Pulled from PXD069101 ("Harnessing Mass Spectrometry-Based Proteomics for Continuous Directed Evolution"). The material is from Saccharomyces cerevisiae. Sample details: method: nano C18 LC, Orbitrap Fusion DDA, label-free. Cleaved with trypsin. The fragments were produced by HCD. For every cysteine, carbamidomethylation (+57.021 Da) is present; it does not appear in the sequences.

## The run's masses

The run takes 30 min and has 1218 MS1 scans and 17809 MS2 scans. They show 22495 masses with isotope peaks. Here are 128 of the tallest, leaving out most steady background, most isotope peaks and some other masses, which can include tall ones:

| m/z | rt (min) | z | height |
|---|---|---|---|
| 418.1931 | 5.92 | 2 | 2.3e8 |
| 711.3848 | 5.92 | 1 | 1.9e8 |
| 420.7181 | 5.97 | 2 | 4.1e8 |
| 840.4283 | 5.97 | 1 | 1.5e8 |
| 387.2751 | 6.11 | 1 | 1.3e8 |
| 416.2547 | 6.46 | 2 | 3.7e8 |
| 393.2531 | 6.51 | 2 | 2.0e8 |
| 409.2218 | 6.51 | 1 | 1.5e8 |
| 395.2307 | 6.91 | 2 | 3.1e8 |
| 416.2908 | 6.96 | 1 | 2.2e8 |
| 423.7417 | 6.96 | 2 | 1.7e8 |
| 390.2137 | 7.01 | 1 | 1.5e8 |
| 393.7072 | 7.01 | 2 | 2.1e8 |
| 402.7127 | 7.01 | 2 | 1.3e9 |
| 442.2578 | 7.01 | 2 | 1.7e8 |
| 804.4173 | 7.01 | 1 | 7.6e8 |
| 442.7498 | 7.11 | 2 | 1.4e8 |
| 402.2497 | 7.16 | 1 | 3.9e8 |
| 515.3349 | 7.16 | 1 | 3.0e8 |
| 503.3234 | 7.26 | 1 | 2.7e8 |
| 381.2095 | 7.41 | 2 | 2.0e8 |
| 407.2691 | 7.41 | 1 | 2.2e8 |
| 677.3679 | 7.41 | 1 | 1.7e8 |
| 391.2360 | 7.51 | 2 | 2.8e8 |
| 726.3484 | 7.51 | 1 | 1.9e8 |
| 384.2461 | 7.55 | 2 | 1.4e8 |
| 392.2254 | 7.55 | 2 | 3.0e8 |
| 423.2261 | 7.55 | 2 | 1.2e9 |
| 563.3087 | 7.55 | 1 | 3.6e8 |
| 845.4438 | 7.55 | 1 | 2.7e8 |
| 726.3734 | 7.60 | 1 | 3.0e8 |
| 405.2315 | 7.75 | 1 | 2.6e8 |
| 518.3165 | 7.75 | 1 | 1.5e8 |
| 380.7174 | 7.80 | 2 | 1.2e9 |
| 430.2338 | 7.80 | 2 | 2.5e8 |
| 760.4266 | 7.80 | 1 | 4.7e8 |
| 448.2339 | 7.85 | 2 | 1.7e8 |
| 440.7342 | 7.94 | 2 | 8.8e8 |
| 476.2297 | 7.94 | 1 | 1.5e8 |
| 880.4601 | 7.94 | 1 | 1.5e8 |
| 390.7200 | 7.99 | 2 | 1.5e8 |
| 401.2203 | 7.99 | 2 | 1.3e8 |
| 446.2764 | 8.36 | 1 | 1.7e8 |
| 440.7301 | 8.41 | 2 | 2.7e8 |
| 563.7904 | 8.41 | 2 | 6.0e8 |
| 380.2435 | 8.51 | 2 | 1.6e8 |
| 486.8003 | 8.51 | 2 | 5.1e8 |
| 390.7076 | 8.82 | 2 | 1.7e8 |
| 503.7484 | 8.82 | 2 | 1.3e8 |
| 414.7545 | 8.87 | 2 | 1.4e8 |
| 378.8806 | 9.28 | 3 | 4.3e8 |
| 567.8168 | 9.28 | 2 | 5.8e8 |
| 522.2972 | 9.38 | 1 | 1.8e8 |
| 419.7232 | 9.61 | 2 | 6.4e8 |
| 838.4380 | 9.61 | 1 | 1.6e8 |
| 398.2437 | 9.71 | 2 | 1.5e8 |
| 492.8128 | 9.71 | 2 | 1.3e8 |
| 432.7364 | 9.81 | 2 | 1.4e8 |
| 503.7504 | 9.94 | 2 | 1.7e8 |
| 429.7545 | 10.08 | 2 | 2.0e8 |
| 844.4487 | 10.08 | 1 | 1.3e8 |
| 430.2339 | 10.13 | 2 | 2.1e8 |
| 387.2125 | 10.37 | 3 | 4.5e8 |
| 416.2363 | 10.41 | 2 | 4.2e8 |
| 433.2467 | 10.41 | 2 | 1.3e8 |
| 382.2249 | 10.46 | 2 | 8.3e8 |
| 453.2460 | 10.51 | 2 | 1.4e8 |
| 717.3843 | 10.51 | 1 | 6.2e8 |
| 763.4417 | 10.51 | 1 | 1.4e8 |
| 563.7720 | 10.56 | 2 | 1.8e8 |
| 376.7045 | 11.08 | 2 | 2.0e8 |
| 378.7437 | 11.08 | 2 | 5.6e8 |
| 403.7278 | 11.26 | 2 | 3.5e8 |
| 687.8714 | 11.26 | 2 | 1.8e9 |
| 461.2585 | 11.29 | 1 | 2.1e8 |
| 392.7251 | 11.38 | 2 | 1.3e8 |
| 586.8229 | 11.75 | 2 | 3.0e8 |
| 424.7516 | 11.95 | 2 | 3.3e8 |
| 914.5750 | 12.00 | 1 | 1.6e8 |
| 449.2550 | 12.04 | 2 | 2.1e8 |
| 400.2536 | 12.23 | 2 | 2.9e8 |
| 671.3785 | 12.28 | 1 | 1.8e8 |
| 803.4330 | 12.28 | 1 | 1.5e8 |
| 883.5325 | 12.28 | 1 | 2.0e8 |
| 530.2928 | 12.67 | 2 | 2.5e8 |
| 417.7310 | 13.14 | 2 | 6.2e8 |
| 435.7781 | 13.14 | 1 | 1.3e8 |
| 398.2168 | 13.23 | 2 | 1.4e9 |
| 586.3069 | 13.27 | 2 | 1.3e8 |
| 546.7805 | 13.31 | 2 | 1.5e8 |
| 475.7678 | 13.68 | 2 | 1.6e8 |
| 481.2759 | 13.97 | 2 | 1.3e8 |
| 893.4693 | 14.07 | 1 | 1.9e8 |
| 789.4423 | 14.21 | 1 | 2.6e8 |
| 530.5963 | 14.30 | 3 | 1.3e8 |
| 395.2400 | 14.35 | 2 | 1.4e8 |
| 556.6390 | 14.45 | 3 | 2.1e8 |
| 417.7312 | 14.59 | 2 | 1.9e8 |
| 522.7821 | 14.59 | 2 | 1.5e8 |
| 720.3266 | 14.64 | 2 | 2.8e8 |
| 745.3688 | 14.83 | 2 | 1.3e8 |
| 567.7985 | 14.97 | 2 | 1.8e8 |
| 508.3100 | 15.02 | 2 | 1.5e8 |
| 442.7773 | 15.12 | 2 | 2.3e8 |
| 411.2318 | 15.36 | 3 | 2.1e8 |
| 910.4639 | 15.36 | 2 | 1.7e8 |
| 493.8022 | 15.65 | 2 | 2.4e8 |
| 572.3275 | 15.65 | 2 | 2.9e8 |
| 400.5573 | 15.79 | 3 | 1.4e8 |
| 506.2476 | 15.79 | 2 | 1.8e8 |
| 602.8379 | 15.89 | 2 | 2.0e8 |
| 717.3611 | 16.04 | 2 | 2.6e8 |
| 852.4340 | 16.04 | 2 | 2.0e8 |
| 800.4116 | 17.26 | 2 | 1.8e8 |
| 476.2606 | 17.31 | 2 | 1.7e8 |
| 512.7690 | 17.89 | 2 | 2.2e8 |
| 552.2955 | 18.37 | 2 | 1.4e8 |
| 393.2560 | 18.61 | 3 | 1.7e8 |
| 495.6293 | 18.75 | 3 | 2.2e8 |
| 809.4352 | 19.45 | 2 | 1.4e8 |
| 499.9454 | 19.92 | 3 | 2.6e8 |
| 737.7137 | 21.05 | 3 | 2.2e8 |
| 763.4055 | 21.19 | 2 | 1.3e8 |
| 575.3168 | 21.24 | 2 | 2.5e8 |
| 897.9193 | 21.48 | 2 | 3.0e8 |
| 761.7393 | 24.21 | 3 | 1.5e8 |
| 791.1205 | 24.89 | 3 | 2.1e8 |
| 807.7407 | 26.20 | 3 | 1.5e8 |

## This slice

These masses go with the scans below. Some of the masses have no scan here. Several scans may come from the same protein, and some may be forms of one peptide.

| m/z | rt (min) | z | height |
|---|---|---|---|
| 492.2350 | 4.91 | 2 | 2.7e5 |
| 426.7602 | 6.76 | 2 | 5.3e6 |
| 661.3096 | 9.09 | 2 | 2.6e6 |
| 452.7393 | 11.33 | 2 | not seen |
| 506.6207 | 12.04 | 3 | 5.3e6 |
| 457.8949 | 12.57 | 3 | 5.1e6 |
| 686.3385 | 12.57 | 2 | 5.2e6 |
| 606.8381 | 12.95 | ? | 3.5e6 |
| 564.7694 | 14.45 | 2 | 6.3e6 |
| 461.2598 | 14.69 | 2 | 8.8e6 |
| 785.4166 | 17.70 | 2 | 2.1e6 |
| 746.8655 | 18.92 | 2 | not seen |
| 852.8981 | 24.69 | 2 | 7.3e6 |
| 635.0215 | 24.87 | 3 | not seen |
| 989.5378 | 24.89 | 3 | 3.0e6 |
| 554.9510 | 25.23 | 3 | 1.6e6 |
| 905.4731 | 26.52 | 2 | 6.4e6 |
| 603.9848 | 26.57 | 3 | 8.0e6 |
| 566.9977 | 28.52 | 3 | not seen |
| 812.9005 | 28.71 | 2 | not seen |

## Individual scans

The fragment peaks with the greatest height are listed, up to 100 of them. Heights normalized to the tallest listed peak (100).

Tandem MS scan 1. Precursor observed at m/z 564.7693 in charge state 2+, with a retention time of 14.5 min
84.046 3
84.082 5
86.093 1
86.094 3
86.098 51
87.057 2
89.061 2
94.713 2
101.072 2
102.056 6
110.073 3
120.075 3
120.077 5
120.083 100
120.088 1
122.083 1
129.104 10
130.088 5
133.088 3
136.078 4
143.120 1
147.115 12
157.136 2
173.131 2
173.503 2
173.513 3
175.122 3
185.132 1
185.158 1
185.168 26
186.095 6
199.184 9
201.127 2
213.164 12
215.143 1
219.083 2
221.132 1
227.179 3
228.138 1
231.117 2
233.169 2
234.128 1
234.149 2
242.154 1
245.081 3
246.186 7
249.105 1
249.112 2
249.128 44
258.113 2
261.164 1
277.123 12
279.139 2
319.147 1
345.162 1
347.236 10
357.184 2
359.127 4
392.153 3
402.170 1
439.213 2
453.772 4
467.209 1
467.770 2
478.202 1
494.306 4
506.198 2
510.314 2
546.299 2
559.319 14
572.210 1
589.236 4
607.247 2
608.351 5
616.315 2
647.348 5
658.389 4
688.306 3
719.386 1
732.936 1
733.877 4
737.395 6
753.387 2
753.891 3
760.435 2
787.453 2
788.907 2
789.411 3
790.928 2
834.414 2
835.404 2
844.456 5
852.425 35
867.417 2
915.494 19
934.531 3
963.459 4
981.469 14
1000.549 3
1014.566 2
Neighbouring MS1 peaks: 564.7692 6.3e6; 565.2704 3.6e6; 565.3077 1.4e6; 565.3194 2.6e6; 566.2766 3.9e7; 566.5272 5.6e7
Matches:
* FEDENFTVK 99%
Matched peaks: 120.083 (imm. F) | 249.128 (a2) | 852.425 (y7) | 981.469 (y8) | 277.123 (b2) | 147.115 (y1) | 347.236 (y3) | 129.104 (y1-H2O) | 246.186 (y2) | 737.395 (y6) | 102.056 (imm. E) | 130.088 (y1-NH3) | 84.082 (imm. K-NH3) | 608.351 (y5) | 494.306 (y4) | 963.459 (y8-H2O) | 359.127 (int. DEN) | 392.153 (b3) | 84.046 (imm. E-H2O) | 245.081 (int. ED) | 834.414 (y7-H2O) | 506.198 (int. DENF) | 87.057 (imm. N) | 173.131 (int. TV-CO) | 201.127 (int. TV) | 835.404 (y7-NH3) | 719.386 (y6-H2O)
Probably co-isolated: IVAGEVPDSLK, charge 2, m/z 564.32; its peaks: 213.164 (b2) | 559.319 (y5) | 658.389 (y6) | 844.456 (y8) | 915.494 (y9) | 1014.566 (y10)

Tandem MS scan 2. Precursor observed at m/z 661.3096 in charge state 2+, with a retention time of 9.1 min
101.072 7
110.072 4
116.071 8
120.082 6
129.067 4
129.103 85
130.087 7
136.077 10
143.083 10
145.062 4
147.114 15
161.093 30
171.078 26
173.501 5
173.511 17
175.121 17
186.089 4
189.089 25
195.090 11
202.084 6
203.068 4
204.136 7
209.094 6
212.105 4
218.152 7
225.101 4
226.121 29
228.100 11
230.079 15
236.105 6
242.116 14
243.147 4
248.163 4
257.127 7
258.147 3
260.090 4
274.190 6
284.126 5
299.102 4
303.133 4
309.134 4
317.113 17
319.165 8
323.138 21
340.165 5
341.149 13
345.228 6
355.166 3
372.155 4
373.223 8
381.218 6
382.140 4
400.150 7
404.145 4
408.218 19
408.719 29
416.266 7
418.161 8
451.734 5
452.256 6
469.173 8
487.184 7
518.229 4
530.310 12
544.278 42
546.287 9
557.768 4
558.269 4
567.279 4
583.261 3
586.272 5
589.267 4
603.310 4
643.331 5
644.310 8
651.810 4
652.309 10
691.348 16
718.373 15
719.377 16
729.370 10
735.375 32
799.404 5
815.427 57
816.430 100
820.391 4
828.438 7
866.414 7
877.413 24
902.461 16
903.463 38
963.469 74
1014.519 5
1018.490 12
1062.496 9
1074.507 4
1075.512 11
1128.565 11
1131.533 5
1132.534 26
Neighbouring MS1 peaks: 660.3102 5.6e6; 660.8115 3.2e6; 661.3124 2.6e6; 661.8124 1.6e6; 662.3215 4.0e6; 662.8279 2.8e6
Matches: no reliable match

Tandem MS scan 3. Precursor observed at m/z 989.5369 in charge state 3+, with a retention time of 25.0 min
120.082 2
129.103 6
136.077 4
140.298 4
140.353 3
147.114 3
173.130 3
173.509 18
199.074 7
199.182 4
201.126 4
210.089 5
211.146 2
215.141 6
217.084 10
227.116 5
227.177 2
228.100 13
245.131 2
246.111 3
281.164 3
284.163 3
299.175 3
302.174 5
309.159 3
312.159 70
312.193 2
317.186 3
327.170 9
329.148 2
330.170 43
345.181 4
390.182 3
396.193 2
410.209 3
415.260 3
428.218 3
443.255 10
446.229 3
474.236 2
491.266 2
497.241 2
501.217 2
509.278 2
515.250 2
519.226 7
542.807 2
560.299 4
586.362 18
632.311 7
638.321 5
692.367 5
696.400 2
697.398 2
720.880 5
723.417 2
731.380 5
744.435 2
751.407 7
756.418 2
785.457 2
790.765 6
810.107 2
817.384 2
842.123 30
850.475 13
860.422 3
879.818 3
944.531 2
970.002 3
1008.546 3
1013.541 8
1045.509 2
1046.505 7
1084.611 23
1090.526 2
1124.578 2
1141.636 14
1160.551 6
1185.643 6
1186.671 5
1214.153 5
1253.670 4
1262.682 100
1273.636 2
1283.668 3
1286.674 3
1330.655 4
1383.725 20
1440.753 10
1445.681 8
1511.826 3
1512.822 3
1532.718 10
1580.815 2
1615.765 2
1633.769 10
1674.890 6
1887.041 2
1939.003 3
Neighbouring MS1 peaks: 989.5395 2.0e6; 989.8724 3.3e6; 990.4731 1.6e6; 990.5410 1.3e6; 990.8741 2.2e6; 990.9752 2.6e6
Matches:
* DTLIPGPGSLELVYKPSDPTTAQPQTLK 99%
Matched peaks: 1262.682 (y24 2+) | 312.159 (b3-H2O) | 330.170 (b3) | 1084.611 (y10) | 1383.725 (y13) | 586.362 (y5) | 217.084 (b2) | 443.255 (b4) | 327.170 (int. PQT) | 199.074 (b2-H2O) | 751.407 (b8) | 1185.643 (y22 2+) | 1674.890 (y15) | 129.103 (y1-H2O) | 215.141 (int. TL) | 1214.153 (y23 2+) | 692.367 (y13 2+) | 302.174 (a3) | 199.182 (int. LI-CO) | 136.077 (imm. Y) | 201.126 (int. SL) | 1253.670 (y24-H2O 2+) | 309.159 (int. PGPG) | 879.818 (y25 3+) | 147.114 (y1) | 415.260 (a4) | 1008.546 (y18 2+) | 1286.674 (y12) | 1512.822 (y14 isotope) | 173.130 (int. SL-CO) | 428.218 (int. KPSD) | 1511.826 (y14) | 756.418 (y14 2+) | 785.457 (y7) | 697.398 (y6-NH3) | 1887.041 (y17) | 542.807 (y10 2+) | 509.278 (int. PGPGSL) | 211.146 (int. IP) | 396.193 (int. PGPGS) | 227.177 (int. LI)

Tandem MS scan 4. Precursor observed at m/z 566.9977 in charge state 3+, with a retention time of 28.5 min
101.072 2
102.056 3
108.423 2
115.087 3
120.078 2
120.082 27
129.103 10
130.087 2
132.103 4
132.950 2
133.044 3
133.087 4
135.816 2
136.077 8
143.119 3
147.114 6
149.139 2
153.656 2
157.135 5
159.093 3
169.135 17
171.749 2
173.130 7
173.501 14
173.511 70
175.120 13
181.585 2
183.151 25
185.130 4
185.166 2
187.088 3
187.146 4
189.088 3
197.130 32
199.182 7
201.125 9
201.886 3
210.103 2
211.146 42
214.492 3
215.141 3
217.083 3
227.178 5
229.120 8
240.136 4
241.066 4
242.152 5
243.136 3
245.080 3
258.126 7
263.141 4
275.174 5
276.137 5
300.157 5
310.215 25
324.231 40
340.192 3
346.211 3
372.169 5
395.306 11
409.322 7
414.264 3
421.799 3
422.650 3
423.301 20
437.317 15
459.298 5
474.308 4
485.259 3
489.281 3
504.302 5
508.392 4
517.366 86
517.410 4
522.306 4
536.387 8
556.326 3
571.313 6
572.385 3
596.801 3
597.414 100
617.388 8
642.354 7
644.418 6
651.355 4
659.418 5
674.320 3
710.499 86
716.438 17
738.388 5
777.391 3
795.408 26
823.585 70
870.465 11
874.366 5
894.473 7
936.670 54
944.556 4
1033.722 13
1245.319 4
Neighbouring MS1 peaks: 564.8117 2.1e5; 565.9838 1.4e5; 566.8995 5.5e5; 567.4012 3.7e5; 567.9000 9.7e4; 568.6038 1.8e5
Matches:
* DKDLVALDLGSLIAGAK 90%
Matched peaks: 716.438 (y8) | 870.465 (b8) | 129.103 (y1-H2O) | 201.125 (y2-NH3) | 642.354 (b6) | 147.114 (y1) | 571.313 (b5) | 459.298 (y5) | 659.418 (y7) | 275.174 (y3) | 944.556 (y10) | 556.326 (y12-NH3 2+) | 572.385 (y6) | 346.211 (y4) | 130.087 (y1-NH3)

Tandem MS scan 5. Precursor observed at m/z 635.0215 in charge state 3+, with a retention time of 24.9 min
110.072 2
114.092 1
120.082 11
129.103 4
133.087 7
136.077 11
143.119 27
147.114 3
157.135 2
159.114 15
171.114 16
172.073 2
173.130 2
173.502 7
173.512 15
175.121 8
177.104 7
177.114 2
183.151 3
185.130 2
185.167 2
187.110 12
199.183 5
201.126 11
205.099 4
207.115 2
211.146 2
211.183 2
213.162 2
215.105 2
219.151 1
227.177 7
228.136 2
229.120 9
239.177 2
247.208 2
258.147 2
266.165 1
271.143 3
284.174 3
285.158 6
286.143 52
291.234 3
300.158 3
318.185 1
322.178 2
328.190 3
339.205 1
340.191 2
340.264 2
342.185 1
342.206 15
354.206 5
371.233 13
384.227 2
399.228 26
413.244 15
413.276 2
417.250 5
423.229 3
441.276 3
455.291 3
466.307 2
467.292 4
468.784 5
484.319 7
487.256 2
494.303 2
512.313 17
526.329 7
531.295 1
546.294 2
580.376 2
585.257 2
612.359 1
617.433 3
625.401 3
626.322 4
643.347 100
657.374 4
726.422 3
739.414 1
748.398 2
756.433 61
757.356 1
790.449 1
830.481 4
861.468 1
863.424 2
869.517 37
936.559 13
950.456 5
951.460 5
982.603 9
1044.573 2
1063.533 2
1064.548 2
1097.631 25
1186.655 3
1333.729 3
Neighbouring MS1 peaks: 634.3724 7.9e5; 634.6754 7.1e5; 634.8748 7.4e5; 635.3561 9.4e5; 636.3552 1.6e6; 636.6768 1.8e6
Matches:
* SVNGLVFSYPIVETIHK 90%
Matched peaks: 159.114 (a2) | 936.559 (y8) | 187.110 (b2) | 120.082 (imm. F) | 136.077 (imm. Y) | 468.784 (y8 2+) | 129.103 (y1-H2O) | 726.422 (y6) | 147.114 (y1) | 1186.655 (y10) | 1333.729 (y11) | 284.174 (y2) | 1064.548 (b10) | 110.072 (imm. H) | 266.165 (y2-H2O)

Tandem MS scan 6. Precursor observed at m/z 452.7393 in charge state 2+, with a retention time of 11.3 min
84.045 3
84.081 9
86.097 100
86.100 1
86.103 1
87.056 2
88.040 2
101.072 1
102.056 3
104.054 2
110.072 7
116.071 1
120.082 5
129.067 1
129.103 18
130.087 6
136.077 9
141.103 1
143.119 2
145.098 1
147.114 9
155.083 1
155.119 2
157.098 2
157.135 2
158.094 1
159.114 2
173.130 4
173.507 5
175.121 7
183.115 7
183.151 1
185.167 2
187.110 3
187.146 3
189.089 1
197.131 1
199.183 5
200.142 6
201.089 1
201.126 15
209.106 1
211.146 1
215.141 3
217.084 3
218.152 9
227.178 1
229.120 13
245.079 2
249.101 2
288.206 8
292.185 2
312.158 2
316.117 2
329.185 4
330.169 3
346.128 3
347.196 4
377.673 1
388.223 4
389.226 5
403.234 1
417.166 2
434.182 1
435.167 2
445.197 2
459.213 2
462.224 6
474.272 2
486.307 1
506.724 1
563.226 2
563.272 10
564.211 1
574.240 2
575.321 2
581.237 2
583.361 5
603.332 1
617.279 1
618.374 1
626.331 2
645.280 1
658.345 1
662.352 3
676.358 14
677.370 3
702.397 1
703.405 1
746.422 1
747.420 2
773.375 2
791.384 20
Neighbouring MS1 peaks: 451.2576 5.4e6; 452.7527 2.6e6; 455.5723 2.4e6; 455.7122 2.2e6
Matches:
* IDLTDEAK 99%
Matched peaks: 86.097 (imm. L/I) | 791.384 (y7) | 129.103 (y1-H2O) | 201.126 (a2) | 676.358 (y6) | 229.120 (b2) | 563.272 (y5) | 84.081 (imm. K-NH3) | 218.152 (y2) | 147.114 (y1) | 462.224 (y4) | 200.142 (y2-H2O) | 130.087 (y1-NH3) | 347.196 (y3) | 329.185 (y3-H2O) | 346.128 (int. TDE) | 84.045 (imm. E-H2O) | 102.056 (imm. E) | 217.084 (int. TD) | 215.141 (int. LT) | 187.146 (int. LT-CO) | 330.169 (y3-NH3) | 245.079 (int. DE) | 417.166 (int. TDEA) | 773.375 (y7-H2O) | 316.117 (int. DEA) | 445.197 (y4-NH3) | 88.040 (imm. D) | 459.213 (int. LTDE) | 658.345 (y6-H2O) | 197.131 (int. LT-H2O) | 189.089 (int. TD-CO) | 201.089 (int. EA)

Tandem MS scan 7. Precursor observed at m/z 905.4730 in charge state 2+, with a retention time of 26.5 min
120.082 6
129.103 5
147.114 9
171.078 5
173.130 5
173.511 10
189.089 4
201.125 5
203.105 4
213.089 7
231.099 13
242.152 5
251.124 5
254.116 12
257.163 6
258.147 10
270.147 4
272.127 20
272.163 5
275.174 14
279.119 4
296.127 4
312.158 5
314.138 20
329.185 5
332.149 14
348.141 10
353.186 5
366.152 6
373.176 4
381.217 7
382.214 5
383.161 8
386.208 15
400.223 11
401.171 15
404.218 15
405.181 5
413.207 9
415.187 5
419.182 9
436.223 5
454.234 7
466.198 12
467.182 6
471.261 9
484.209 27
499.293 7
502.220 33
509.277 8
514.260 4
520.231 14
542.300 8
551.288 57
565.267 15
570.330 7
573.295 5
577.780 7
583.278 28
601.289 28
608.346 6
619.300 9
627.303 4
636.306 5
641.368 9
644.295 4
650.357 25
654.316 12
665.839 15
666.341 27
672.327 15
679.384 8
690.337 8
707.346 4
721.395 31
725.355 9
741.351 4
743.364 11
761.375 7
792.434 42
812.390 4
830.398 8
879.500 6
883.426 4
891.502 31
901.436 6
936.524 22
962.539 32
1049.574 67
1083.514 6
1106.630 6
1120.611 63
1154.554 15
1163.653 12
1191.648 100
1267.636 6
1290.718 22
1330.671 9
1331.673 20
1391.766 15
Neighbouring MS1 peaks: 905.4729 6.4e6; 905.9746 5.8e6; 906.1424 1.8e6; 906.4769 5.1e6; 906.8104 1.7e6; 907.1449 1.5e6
Matches:
* STTETVAASAVAAVFEQK 99%
Matched peaks: 1191.648 (y12) | 1049.574 (y10) | 1120.611 (y11) | 551.288 (y4) | 792.434 (y7) | 502.220 (b5-H2O) | 962.539 (y9) | 891.502 (y8) | 721.395 (y6) | 601.289 (b6-H2O) | 650.357 (y5) | 1290.718 (y13) | 314.138 (int. TTE-H2O) | 272.127 (b3-H2O) | 386.208 (y3-H2O) | 401.171 (b4-H2O) | 672.327 (b7-H2O) | 404.218 (y3) | 1391.766 (y14) | 332.149 (int. TTE) | 275.174 (y2) | 520.231 (b5) | 231.099 (int. TE) | 743.364 (b8-H2O) | 258.147 (y2-NH3) | 619.300 (b6) | 147.114 (y1) | 419.182 (b4) | 830.398 (b9-H2O) | 690.337 (b7) | 213.089 (int. TE-H2O) | 761.375 (b8) | 901.436 (b10-H2O) | 120.082 (imm. F) | 257.163 (y2-H2O) | 129.103 (y1-H2O) | 201.125 (int. TV) | 329.185 (int. VAAS) | 405.181 (int. FEQ) | 242.152 (int. VAA) | 171.078 (b2-H2O) | 272.163 (int. TVA) | 173.130 (int. TV-CO) | 203.105 (int. TT) | 189.089 (b2)

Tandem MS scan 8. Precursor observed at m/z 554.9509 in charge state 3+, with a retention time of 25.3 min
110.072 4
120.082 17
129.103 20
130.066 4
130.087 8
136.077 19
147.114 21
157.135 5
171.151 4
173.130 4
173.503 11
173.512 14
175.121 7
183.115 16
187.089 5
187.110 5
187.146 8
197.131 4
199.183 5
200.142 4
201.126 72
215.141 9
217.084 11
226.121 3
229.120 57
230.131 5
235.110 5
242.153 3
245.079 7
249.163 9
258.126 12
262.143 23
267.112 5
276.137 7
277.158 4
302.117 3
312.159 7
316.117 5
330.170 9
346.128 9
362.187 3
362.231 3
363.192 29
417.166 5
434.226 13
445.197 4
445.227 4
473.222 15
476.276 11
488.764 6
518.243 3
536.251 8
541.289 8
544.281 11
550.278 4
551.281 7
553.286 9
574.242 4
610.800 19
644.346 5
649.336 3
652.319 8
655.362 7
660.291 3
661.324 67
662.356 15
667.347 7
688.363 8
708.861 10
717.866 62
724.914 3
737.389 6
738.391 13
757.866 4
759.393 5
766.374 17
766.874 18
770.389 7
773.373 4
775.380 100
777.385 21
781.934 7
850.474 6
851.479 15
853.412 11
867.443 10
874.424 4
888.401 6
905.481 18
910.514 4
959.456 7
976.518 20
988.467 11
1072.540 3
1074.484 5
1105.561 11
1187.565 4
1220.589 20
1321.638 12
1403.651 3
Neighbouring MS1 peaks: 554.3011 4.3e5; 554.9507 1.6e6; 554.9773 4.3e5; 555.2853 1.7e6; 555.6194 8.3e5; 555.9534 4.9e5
Compared with scan 6, this peptide measures about 758.37 Da heavier. Recurring here: scan 6's b2 and y1. Shifted by that mass: that scan's y2 to 976.518 (y8 here), y3 to 1105.561 (y9 here), y4 to 1220.589 (y10 here), y5 to 1321.638 (y11 here).
Matches:
* IDLTDEAKDWLTDK 99%
Matched peaks: 775.380 (y13 2+) | 201.126 (a2) | 661.324 (y11 2+) | 717.866 (y12 2+) | 229.120 (b2) | 363.192 (y3) | 262.143 (y2) | 777.385 (y6) | 147.114 (y1) | 129.103 (y1-H2O) | 976.518 (y8) | 1220.589 (y10) | 610.800 (y10 2+) | 905.481 (y7) | 766.874 (y13-H2O 2+ isotope) | 766.374 (y13-H2O 2+) | 662.356 (y5) | 1321.638 (y11) | 1105.561 (y9) | 217.084 (int. TD) | 476.276 (y4) | 544.281 (y9-H2O 2+) | 708.861 (y12-H2O 2+) | 330.170 (int. DLT) | 553.286 (y9 2+) | 215.141 (int. LT) | 346.128 (int. TDE) | 130.087 (y1-NH3) | 187.146 (int. LT-CO) | 652.319 (y11-H2O 2+) | 312.159 (int. DLT-H2O) | 245.079 (int. DE) | 488.764 (y8 2+) | 417.166 (int. TDEA) | 230.131 (y4-NH3 2+) | 644.346 (y5-H2O) | 316.117 (int. DEA) | 200.142 (int. AK) | 1187.565 (b10) | 445.197 (int. DLTD) | 197.131 (int. LT-H2O) | 302.117 (int. DW)

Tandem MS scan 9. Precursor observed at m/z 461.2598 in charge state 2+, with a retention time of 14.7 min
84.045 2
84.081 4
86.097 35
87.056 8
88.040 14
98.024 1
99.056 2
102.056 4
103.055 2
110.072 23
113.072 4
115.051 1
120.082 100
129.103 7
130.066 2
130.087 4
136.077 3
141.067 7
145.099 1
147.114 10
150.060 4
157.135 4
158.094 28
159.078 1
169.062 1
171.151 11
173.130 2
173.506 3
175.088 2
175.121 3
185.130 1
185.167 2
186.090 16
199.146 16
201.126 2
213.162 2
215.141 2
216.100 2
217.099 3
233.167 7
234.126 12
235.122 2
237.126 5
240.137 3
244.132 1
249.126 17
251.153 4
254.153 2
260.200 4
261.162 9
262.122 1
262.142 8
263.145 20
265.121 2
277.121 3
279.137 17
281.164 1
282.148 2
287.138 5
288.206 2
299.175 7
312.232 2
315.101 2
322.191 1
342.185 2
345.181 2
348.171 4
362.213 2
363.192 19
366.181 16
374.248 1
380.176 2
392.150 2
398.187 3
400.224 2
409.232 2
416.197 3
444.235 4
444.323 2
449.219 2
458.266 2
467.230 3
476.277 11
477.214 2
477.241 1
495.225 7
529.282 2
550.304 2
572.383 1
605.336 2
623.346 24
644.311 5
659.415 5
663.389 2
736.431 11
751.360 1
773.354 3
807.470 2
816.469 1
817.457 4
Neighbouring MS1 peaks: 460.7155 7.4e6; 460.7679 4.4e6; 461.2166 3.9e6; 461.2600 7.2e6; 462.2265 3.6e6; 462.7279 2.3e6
Matches:
* NAIFLTDK 99%
Matched peaks: 120.082 (imm. F) | 86.097 (imm. L/I) | 158.094 (a2) | 623.346 (y5) | 363.192 (y3) | 186.090 (b2) | 88.040 (imm. D) | 736.431 (y6) | 476.277 (y4) | 147.114 (y1) | 261.162 (int. IF) | 262.142 (y2) | 87.056 (a1) | 129.103 (y1-H2O) | 299.175 (b3) | 233.167 (int. IF-CO) | 84.081 (imm. K-NH3) | 130.087 (y1-NH3) | 157.135 (int. AI-CO) | 215.141 (int. LT) | 807.470 (y7) | 282.148 (b3-NH3) | 605.336 (y5-H2O) | 458.266 (y4-H2O) | 362.213 (int. FLT) | 345.181 (y3-H2O) | 281.164 (b3-H2O) | 169.062 (b2-NH3) | 185.130 (int. AI) | 374.248 (int. IFL) | 244.132 (y2-H2O) | 477.241 (int. FLTD)

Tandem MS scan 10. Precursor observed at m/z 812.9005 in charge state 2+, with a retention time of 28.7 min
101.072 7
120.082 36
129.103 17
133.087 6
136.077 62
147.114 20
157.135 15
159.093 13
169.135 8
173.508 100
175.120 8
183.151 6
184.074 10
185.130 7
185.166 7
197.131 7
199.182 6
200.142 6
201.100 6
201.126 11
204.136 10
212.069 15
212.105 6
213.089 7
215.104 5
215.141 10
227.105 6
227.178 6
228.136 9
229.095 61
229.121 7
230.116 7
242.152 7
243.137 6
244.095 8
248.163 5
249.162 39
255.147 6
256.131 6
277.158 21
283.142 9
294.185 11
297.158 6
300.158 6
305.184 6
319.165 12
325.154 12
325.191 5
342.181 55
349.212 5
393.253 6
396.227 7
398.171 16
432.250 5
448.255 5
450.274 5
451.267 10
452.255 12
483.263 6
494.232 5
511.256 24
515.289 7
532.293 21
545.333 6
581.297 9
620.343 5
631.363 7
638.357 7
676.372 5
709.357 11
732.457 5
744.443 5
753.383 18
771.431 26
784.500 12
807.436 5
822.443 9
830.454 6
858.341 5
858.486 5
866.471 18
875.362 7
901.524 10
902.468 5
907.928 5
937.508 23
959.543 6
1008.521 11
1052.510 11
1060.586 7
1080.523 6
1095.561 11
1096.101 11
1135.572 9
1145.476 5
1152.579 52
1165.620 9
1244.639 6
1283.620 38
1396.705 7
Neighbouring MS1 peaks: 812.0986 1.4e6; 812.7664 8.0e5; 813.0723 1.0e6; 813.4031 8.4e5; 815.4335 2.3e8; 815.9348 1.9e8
Matches:
* NNLMGSWLQEFGTK 99%
Matched peaks: 229.095 (b2) | 342.181 (b3) | 1152.579 (y10) | 1283.620 (y11) | 120.082 (imm. F) | 147.114 (y1) | 129.103 (y1-H2O) | 212.069 (b2-NH3) | 159.093 (imm. W) | 452.255 (y4) | 325.154 (b3-NH3) | 709.357 (y6) | 1095.561 (y9) | 1008.521 (y8) | 822.443 (y7) | 581.297 (y5) | 101.072 (imm. Q) | 1396.705 (y12) | 201.100 (a2) | 305.184 (y3) | 248.163 (y2)

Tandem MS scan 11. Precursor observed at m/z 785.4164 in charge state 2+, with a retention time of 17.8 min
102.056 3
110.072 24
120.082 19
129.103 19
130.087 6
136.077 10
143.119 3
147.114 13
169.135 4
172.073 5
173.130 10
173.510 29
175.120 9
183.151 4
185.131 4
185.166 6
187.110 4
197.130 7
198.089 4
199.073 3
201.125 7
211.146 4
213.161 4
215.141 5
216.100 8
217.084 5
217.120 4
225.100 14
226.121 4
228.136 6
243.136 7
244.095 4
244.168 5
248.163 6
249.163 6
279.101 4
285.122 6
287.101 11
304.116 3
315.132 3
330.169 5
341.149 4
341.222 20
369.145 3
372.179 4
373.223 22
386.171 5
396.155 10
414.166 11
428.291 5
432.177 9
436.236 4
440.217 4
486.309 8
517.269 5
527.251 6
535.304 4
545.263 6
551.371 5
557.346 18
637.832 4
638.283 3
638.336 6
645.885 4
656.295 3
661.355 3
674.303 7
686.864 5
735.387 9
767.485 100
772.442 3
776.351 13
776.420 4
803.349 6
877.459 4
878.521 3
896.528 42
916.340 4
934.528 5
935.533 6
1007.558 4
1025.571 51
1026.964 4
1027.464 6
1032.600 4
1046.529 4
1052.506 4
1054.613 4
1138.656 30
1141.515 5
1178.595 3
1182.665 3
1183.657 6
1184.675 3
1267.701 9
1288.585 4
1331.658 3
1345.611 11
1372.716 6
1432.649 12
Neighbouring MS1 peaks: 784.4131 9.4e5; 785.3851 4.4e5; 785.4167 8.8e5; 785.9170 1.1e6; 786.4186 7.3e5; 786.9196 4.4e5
Matches:
* AGSSELEEPIAIRPT 99%
Matched peaks: 767.485 (y7) | 1025.571 (y9) | 896.528 (y8) | 1138.656 (y10) | 373.223 (y3) | 557.346 (y5) | 414.166 (b5-H2O) | 1267.701 (y11) | 432.177 (b5) | 486.309 (y4) | 216.100 (b3) | 243.136 (int. EL) | 674.303 (b7) | 545.263 (b6) | 803.349 (b8) | 527.251 (b6-H2O) | 285.122 (b4-H2O) | 551.371 (int. PIAIR) | 330.169 (int. SEL) | 217.084 (int. SE) | 215.141 (int. EL-CO) | 517.269 (a6) | 1007.558 (y9-H2O) | 372.179 (int. ELE) | 217.120 (y2) | 211.146 (int. PI) | 183.151 (int. PI-CO) | 185.131 (int. IA) | 198.089 (b3-H2O) | 199.073 (int. SE-H2O) | 878.521 (y8-H2O) | 656.295 (b7-H2O) | 102.056 (y1-H2O) | 304.116 (int. SSE)

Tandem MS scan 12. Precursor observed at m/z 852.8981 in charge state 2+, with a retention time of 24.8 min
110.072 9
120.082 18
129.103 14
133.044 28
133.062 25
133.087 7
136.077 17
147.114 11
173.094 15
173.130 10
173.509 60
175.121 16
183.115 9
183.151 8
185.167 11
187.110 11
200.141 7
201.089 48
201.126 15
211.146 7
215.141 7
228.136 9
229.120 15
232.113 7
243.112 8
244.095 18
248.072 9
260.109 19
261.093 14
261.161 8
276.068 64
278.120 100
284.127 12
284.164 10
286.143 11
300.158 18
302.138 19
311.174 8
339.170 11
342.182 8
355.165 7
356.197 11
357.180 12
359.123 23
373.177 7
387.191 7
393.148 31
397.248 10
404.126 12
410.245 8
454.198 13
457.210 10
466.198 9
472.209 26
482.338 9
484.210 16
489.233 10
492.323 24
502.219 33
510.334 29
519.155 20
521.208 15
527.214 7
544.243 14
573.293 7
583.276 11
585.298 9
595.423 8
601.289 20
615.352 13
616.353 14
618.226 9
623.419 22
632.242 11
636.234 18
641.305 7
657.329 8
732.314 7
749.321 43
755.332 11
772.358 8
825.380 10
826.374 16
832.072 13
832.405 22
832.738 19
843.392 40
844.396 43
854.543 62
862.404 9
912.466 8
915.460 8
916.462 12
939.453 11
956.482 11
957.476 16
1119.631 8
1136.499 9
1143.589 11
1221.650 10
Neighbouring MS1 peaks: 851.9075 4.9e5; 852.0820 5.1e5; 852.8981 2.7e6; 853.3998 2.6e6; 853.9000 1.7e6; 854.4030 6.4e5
Matches:
* AEVSDVGNAILDGADCV 99%
Matched peaks: 278.120 (y2) | 201.089 (b2) | 749.321 (y7) | 844.396 (y8-H2O) | 843.392 (b9) | 502.219 (b5) | 393.148 (y3) | 133.044 (imm. C(cam)) | 359.123 (int. DGAD) | 601.289 (b6) | 302.138 (int. VSD) | 260.109 (y2-H2O) | 244.095 (int. DGA) | 300.158 (b3) | 636.234 (y6) | 826.374 (b9-NH3) | 484.210 (b5-H2O) | 173.094 (a2) | 521.208 (y5) | 357.180 (int. LDGA) | 404.126 (int. GADC) | 284.127 (int. VSD-H2O) | 286.143 (int. LDG) | 956.482 (b10) | 356.197 (int. GNAI) | 755.332 (b8-NH3) | 583.276 (b6-H2O) | 939.453 (b10-NH3) | 825.380 (b9-H2O) | 862.404 (y8) | 618.226 (y6-H2O) | 772.358 (b8) | 243.112 (int. GNA) | 342.182 (int. VGNA) | 573.293 (a6) | 387.191 (b4)

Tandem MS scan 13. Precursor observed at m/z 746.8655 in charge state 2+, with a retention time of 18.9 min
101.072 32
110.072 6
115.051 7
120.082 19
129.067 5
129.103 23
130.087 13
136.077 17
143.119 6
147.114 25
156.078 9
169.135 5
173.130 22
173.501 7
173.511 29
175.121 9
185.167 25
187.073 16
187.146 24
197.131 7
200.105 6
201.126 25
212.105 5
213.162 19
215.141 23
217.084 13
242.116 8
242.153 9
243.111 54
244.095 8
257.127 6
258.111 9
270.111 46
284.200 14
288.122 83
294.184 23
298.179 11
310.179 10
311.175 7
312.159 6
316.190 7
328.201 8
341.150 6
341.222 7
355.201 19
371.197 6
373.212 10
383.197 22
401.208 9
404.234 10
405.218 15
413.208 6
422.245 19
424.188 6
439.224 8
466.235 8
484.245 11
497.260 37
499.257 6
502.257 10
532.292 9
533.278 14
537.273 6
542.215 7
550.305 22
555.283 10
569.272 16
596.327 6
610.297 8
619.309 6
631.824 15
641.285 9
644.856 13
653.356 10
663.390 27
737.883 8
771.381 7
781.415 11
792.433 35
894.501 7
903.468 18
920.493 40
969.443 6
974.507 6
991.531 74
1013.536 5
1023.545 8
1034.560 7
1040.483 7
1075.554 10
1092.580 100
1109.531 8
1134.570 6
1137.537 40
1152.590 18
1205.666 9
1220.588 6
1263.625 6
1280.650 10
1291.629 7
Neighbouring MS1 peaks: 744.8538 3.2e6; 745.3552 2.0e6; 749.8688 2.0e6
Matches:
* GGQIPAEEDVPMIH 90%
Matched peaks: 243.111 (b3) | 1137.537 (y10) | 497.260 (y4) | 101.072 (imm. Q) | 569.272 (y10 2+) | 156.078 (y1) | 115.051 (b2) | 1040.483 (y9) | 596.327 (y5) | 110.072 (imm. H) | 969.443 (y8)

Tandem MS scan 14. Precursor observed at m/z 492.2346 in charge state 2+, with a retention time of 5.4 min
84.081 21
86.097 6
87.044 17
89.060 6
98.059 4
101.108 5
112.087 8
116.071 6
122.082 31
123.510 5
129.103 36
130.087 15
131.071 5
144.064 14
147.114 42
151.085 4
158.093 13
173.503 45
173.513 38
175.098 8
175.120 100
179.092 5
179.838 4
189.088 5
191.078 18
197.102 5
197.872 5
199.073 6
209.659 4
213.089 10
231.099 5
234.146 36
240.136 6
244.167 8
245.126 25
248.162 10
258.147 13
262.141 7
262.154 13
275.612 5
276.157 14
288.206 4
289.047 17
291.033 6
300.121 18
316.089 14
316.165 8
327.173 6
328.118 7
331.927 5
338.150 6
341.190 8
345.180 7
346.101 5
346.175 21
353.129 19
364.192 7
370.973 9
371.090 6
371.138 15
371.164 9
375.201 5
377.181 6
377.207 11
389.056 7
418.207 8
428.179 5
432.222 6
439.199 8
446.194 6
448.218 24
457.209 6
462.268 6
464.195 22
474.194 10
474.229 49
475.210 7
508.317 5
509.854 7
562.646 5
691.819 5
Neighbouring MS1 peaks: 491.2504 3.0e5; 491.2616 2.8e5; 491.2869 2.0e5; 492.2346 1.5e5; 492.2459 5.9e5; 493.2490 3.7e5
Matches: no confident match

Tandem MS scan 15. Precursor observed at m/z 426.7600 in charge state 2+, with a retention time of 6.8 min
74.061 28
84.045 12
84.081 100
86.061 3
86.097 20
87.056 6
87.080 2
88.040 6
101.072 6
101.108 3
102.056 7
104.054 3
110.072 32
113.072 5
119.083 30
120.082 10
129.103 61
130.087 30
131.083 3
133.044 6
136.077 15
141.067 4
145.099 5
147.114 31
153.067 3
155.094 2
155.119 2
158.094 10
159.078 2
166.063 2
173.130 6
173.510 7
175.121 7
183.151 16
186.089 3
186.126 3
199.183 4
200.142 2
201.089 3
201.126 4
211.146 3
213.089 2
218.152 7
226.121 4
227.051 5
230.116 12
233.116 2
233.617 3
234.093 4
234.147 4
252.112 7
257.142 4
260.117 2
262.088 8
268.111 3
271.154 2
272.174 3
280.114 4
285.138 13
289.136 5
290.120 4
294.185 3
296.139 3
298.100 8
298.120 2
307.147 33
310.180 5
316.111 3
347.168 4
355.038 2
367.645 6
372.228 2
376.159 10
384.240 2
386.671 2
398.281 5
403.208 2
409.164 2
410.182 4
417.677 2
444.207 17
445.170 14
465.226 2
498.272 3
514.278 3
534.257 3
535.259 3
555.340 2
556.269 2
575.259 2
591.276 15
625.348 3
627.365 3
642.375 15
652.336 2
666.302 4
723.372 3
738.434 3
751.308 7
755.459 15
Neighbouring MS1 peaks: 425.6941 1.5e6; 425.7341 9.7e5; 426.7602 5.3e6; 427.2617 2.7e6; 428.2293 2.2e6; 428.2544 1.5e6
Matches:
* PLNRPQK 90%
Matched peaks: 84.081 (imm. K-NH3) | 129.103 (y1-H2O) | 147.114 (y1) | 130.087 (y1-NH3) | 86.097 (imm. L/I) | 183.151 (a2) | 642.375 (y5) | 755.459 (y6) | 84.045 (imm. Q-NH3) | 87.056 (imm. N) | 101.072 (imm. Q) | 101.108 (imm. K) | 211.146 (b2) | 625.348 (y5-NH3) | 738.434 (y6-NH3) | 372.228 (y3)

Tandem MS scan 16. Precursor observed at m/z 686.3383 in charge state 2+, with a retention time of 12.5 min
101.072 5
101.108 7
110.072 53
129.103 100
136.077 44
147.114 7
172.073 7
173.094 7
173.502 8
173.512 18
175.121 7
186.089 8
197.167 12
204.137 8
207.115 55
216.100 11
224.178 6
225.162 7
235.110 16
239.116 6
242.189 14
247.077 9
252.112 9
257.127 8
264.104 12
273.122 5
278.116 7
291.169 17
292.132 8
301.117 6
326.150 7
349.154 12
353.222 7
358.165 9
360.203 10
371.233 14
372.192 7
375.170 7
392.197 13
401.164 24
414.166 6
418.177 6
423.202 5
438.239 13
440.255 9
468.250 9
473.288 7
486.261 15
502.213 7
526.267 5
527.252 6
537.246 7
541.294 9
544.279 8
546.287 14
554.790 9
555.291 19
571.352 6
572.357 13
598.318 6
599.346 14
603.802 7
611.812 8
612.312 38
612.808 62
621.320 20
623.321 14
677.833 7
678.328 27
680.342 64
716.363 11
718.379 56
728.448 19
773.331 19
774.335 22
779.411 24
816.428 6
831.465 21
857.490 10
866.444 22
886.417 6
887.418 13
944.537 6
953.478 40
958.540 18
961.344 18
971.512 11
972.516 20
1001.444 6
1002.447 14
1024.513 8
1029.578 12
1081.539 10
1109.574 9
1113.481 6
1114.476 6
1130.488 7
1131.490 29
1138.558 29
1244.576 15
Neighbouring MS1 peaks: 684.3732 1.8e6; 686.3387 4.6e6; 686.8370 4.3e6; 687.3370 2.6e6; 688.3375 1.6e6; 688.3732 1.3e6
Matches:
* KLEDLSPSTHNM 99%
Matched peaks: 110.072 (imm. H) | 401.164 (y3) | 773.331 (y7) | 486.261 (b4) | 242.189 (b2) | 599.346 (b5) | 371.233 (b3) | 264.104 (y2) | 971.512 (b9) | 468.250 (b4-H2O) | 247.077 (y2-NH3) | 554.790 (b10 2+) | 611.812 (b11 2+) | 1130.488 (y10) | 353.222 (b3-H2O) | 101.108 (a1) | 502.213 (y4) | 225.162 (b2-NH3) | 571.352 (a5) | 224.178 (b2-H2O) | 1001.444 (y9) | 886.417 (y8)

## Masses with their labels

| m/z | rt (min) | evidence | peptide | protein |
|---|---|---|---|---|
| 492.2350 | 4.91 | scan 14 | no label | - |
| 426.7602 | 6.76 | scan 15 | PLNRPQK | PFK2 |
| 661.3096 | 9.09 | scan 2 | no label | - |
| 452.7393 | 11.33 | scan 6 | IDLTDEAK | HSP78 |
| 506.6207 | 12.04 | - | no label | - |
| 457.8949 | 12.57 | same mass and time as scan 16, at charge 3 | KLEDLSPSTHNM | HYP2 |
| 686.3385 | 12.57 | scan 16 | KLEDLSPSTHNM | HYP2 |
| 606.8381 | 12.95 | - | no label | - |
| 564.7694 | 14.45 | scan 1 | FEDENFTVK | CPR6 |
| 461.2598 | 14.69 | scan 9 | NAIFLTDK | YDL124W |
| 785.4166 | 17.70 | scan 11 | AGSSELEEPIAIRPT | YHR020W |
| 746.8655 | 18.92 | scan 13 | GGQIPAEEDVPMIH | MRT4 |
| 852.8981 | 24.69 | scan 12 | AEVSDVGNAILDGADCV | CDC19 |
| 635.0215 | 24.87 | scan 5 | SVNGLVFSYPIVETIHK | ADE2 |
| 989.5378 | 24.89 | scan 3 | DTLIPGPGSLELVYKPSDPTTAQPQTLK | IDP1 |
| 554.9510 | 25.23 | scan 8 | IDLTDEAKDWLTDK | HSP78 |
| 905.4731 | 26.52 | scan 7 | STTETVAASAVAAVFEQK | CDC19 |
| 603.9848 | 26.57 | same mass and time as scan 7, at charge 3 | STTETVAASAVAAVFEQK | CDC19 |
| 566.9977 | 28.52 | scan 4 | DKDLVALDLGSLIAGAK | HSP78 |
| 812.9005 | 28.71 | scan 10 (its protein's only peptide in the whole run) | NNLMGSWLQEFGTK | GAA1 (rests on one peptide) |

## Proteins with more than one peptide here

- Scans 4, 6 and 8: 3 peptides of Heat shock protein 78, mitochondrial (HSP78, P33416). These scans cover residues 171-187 and 733-746 of its 811 residues.
- Scans 7 and 12: 2 peptides of Pyruvate kinase 1 (CDC19, P00549). These scans cover residues 313-329 and 377-394 of its 500 residues.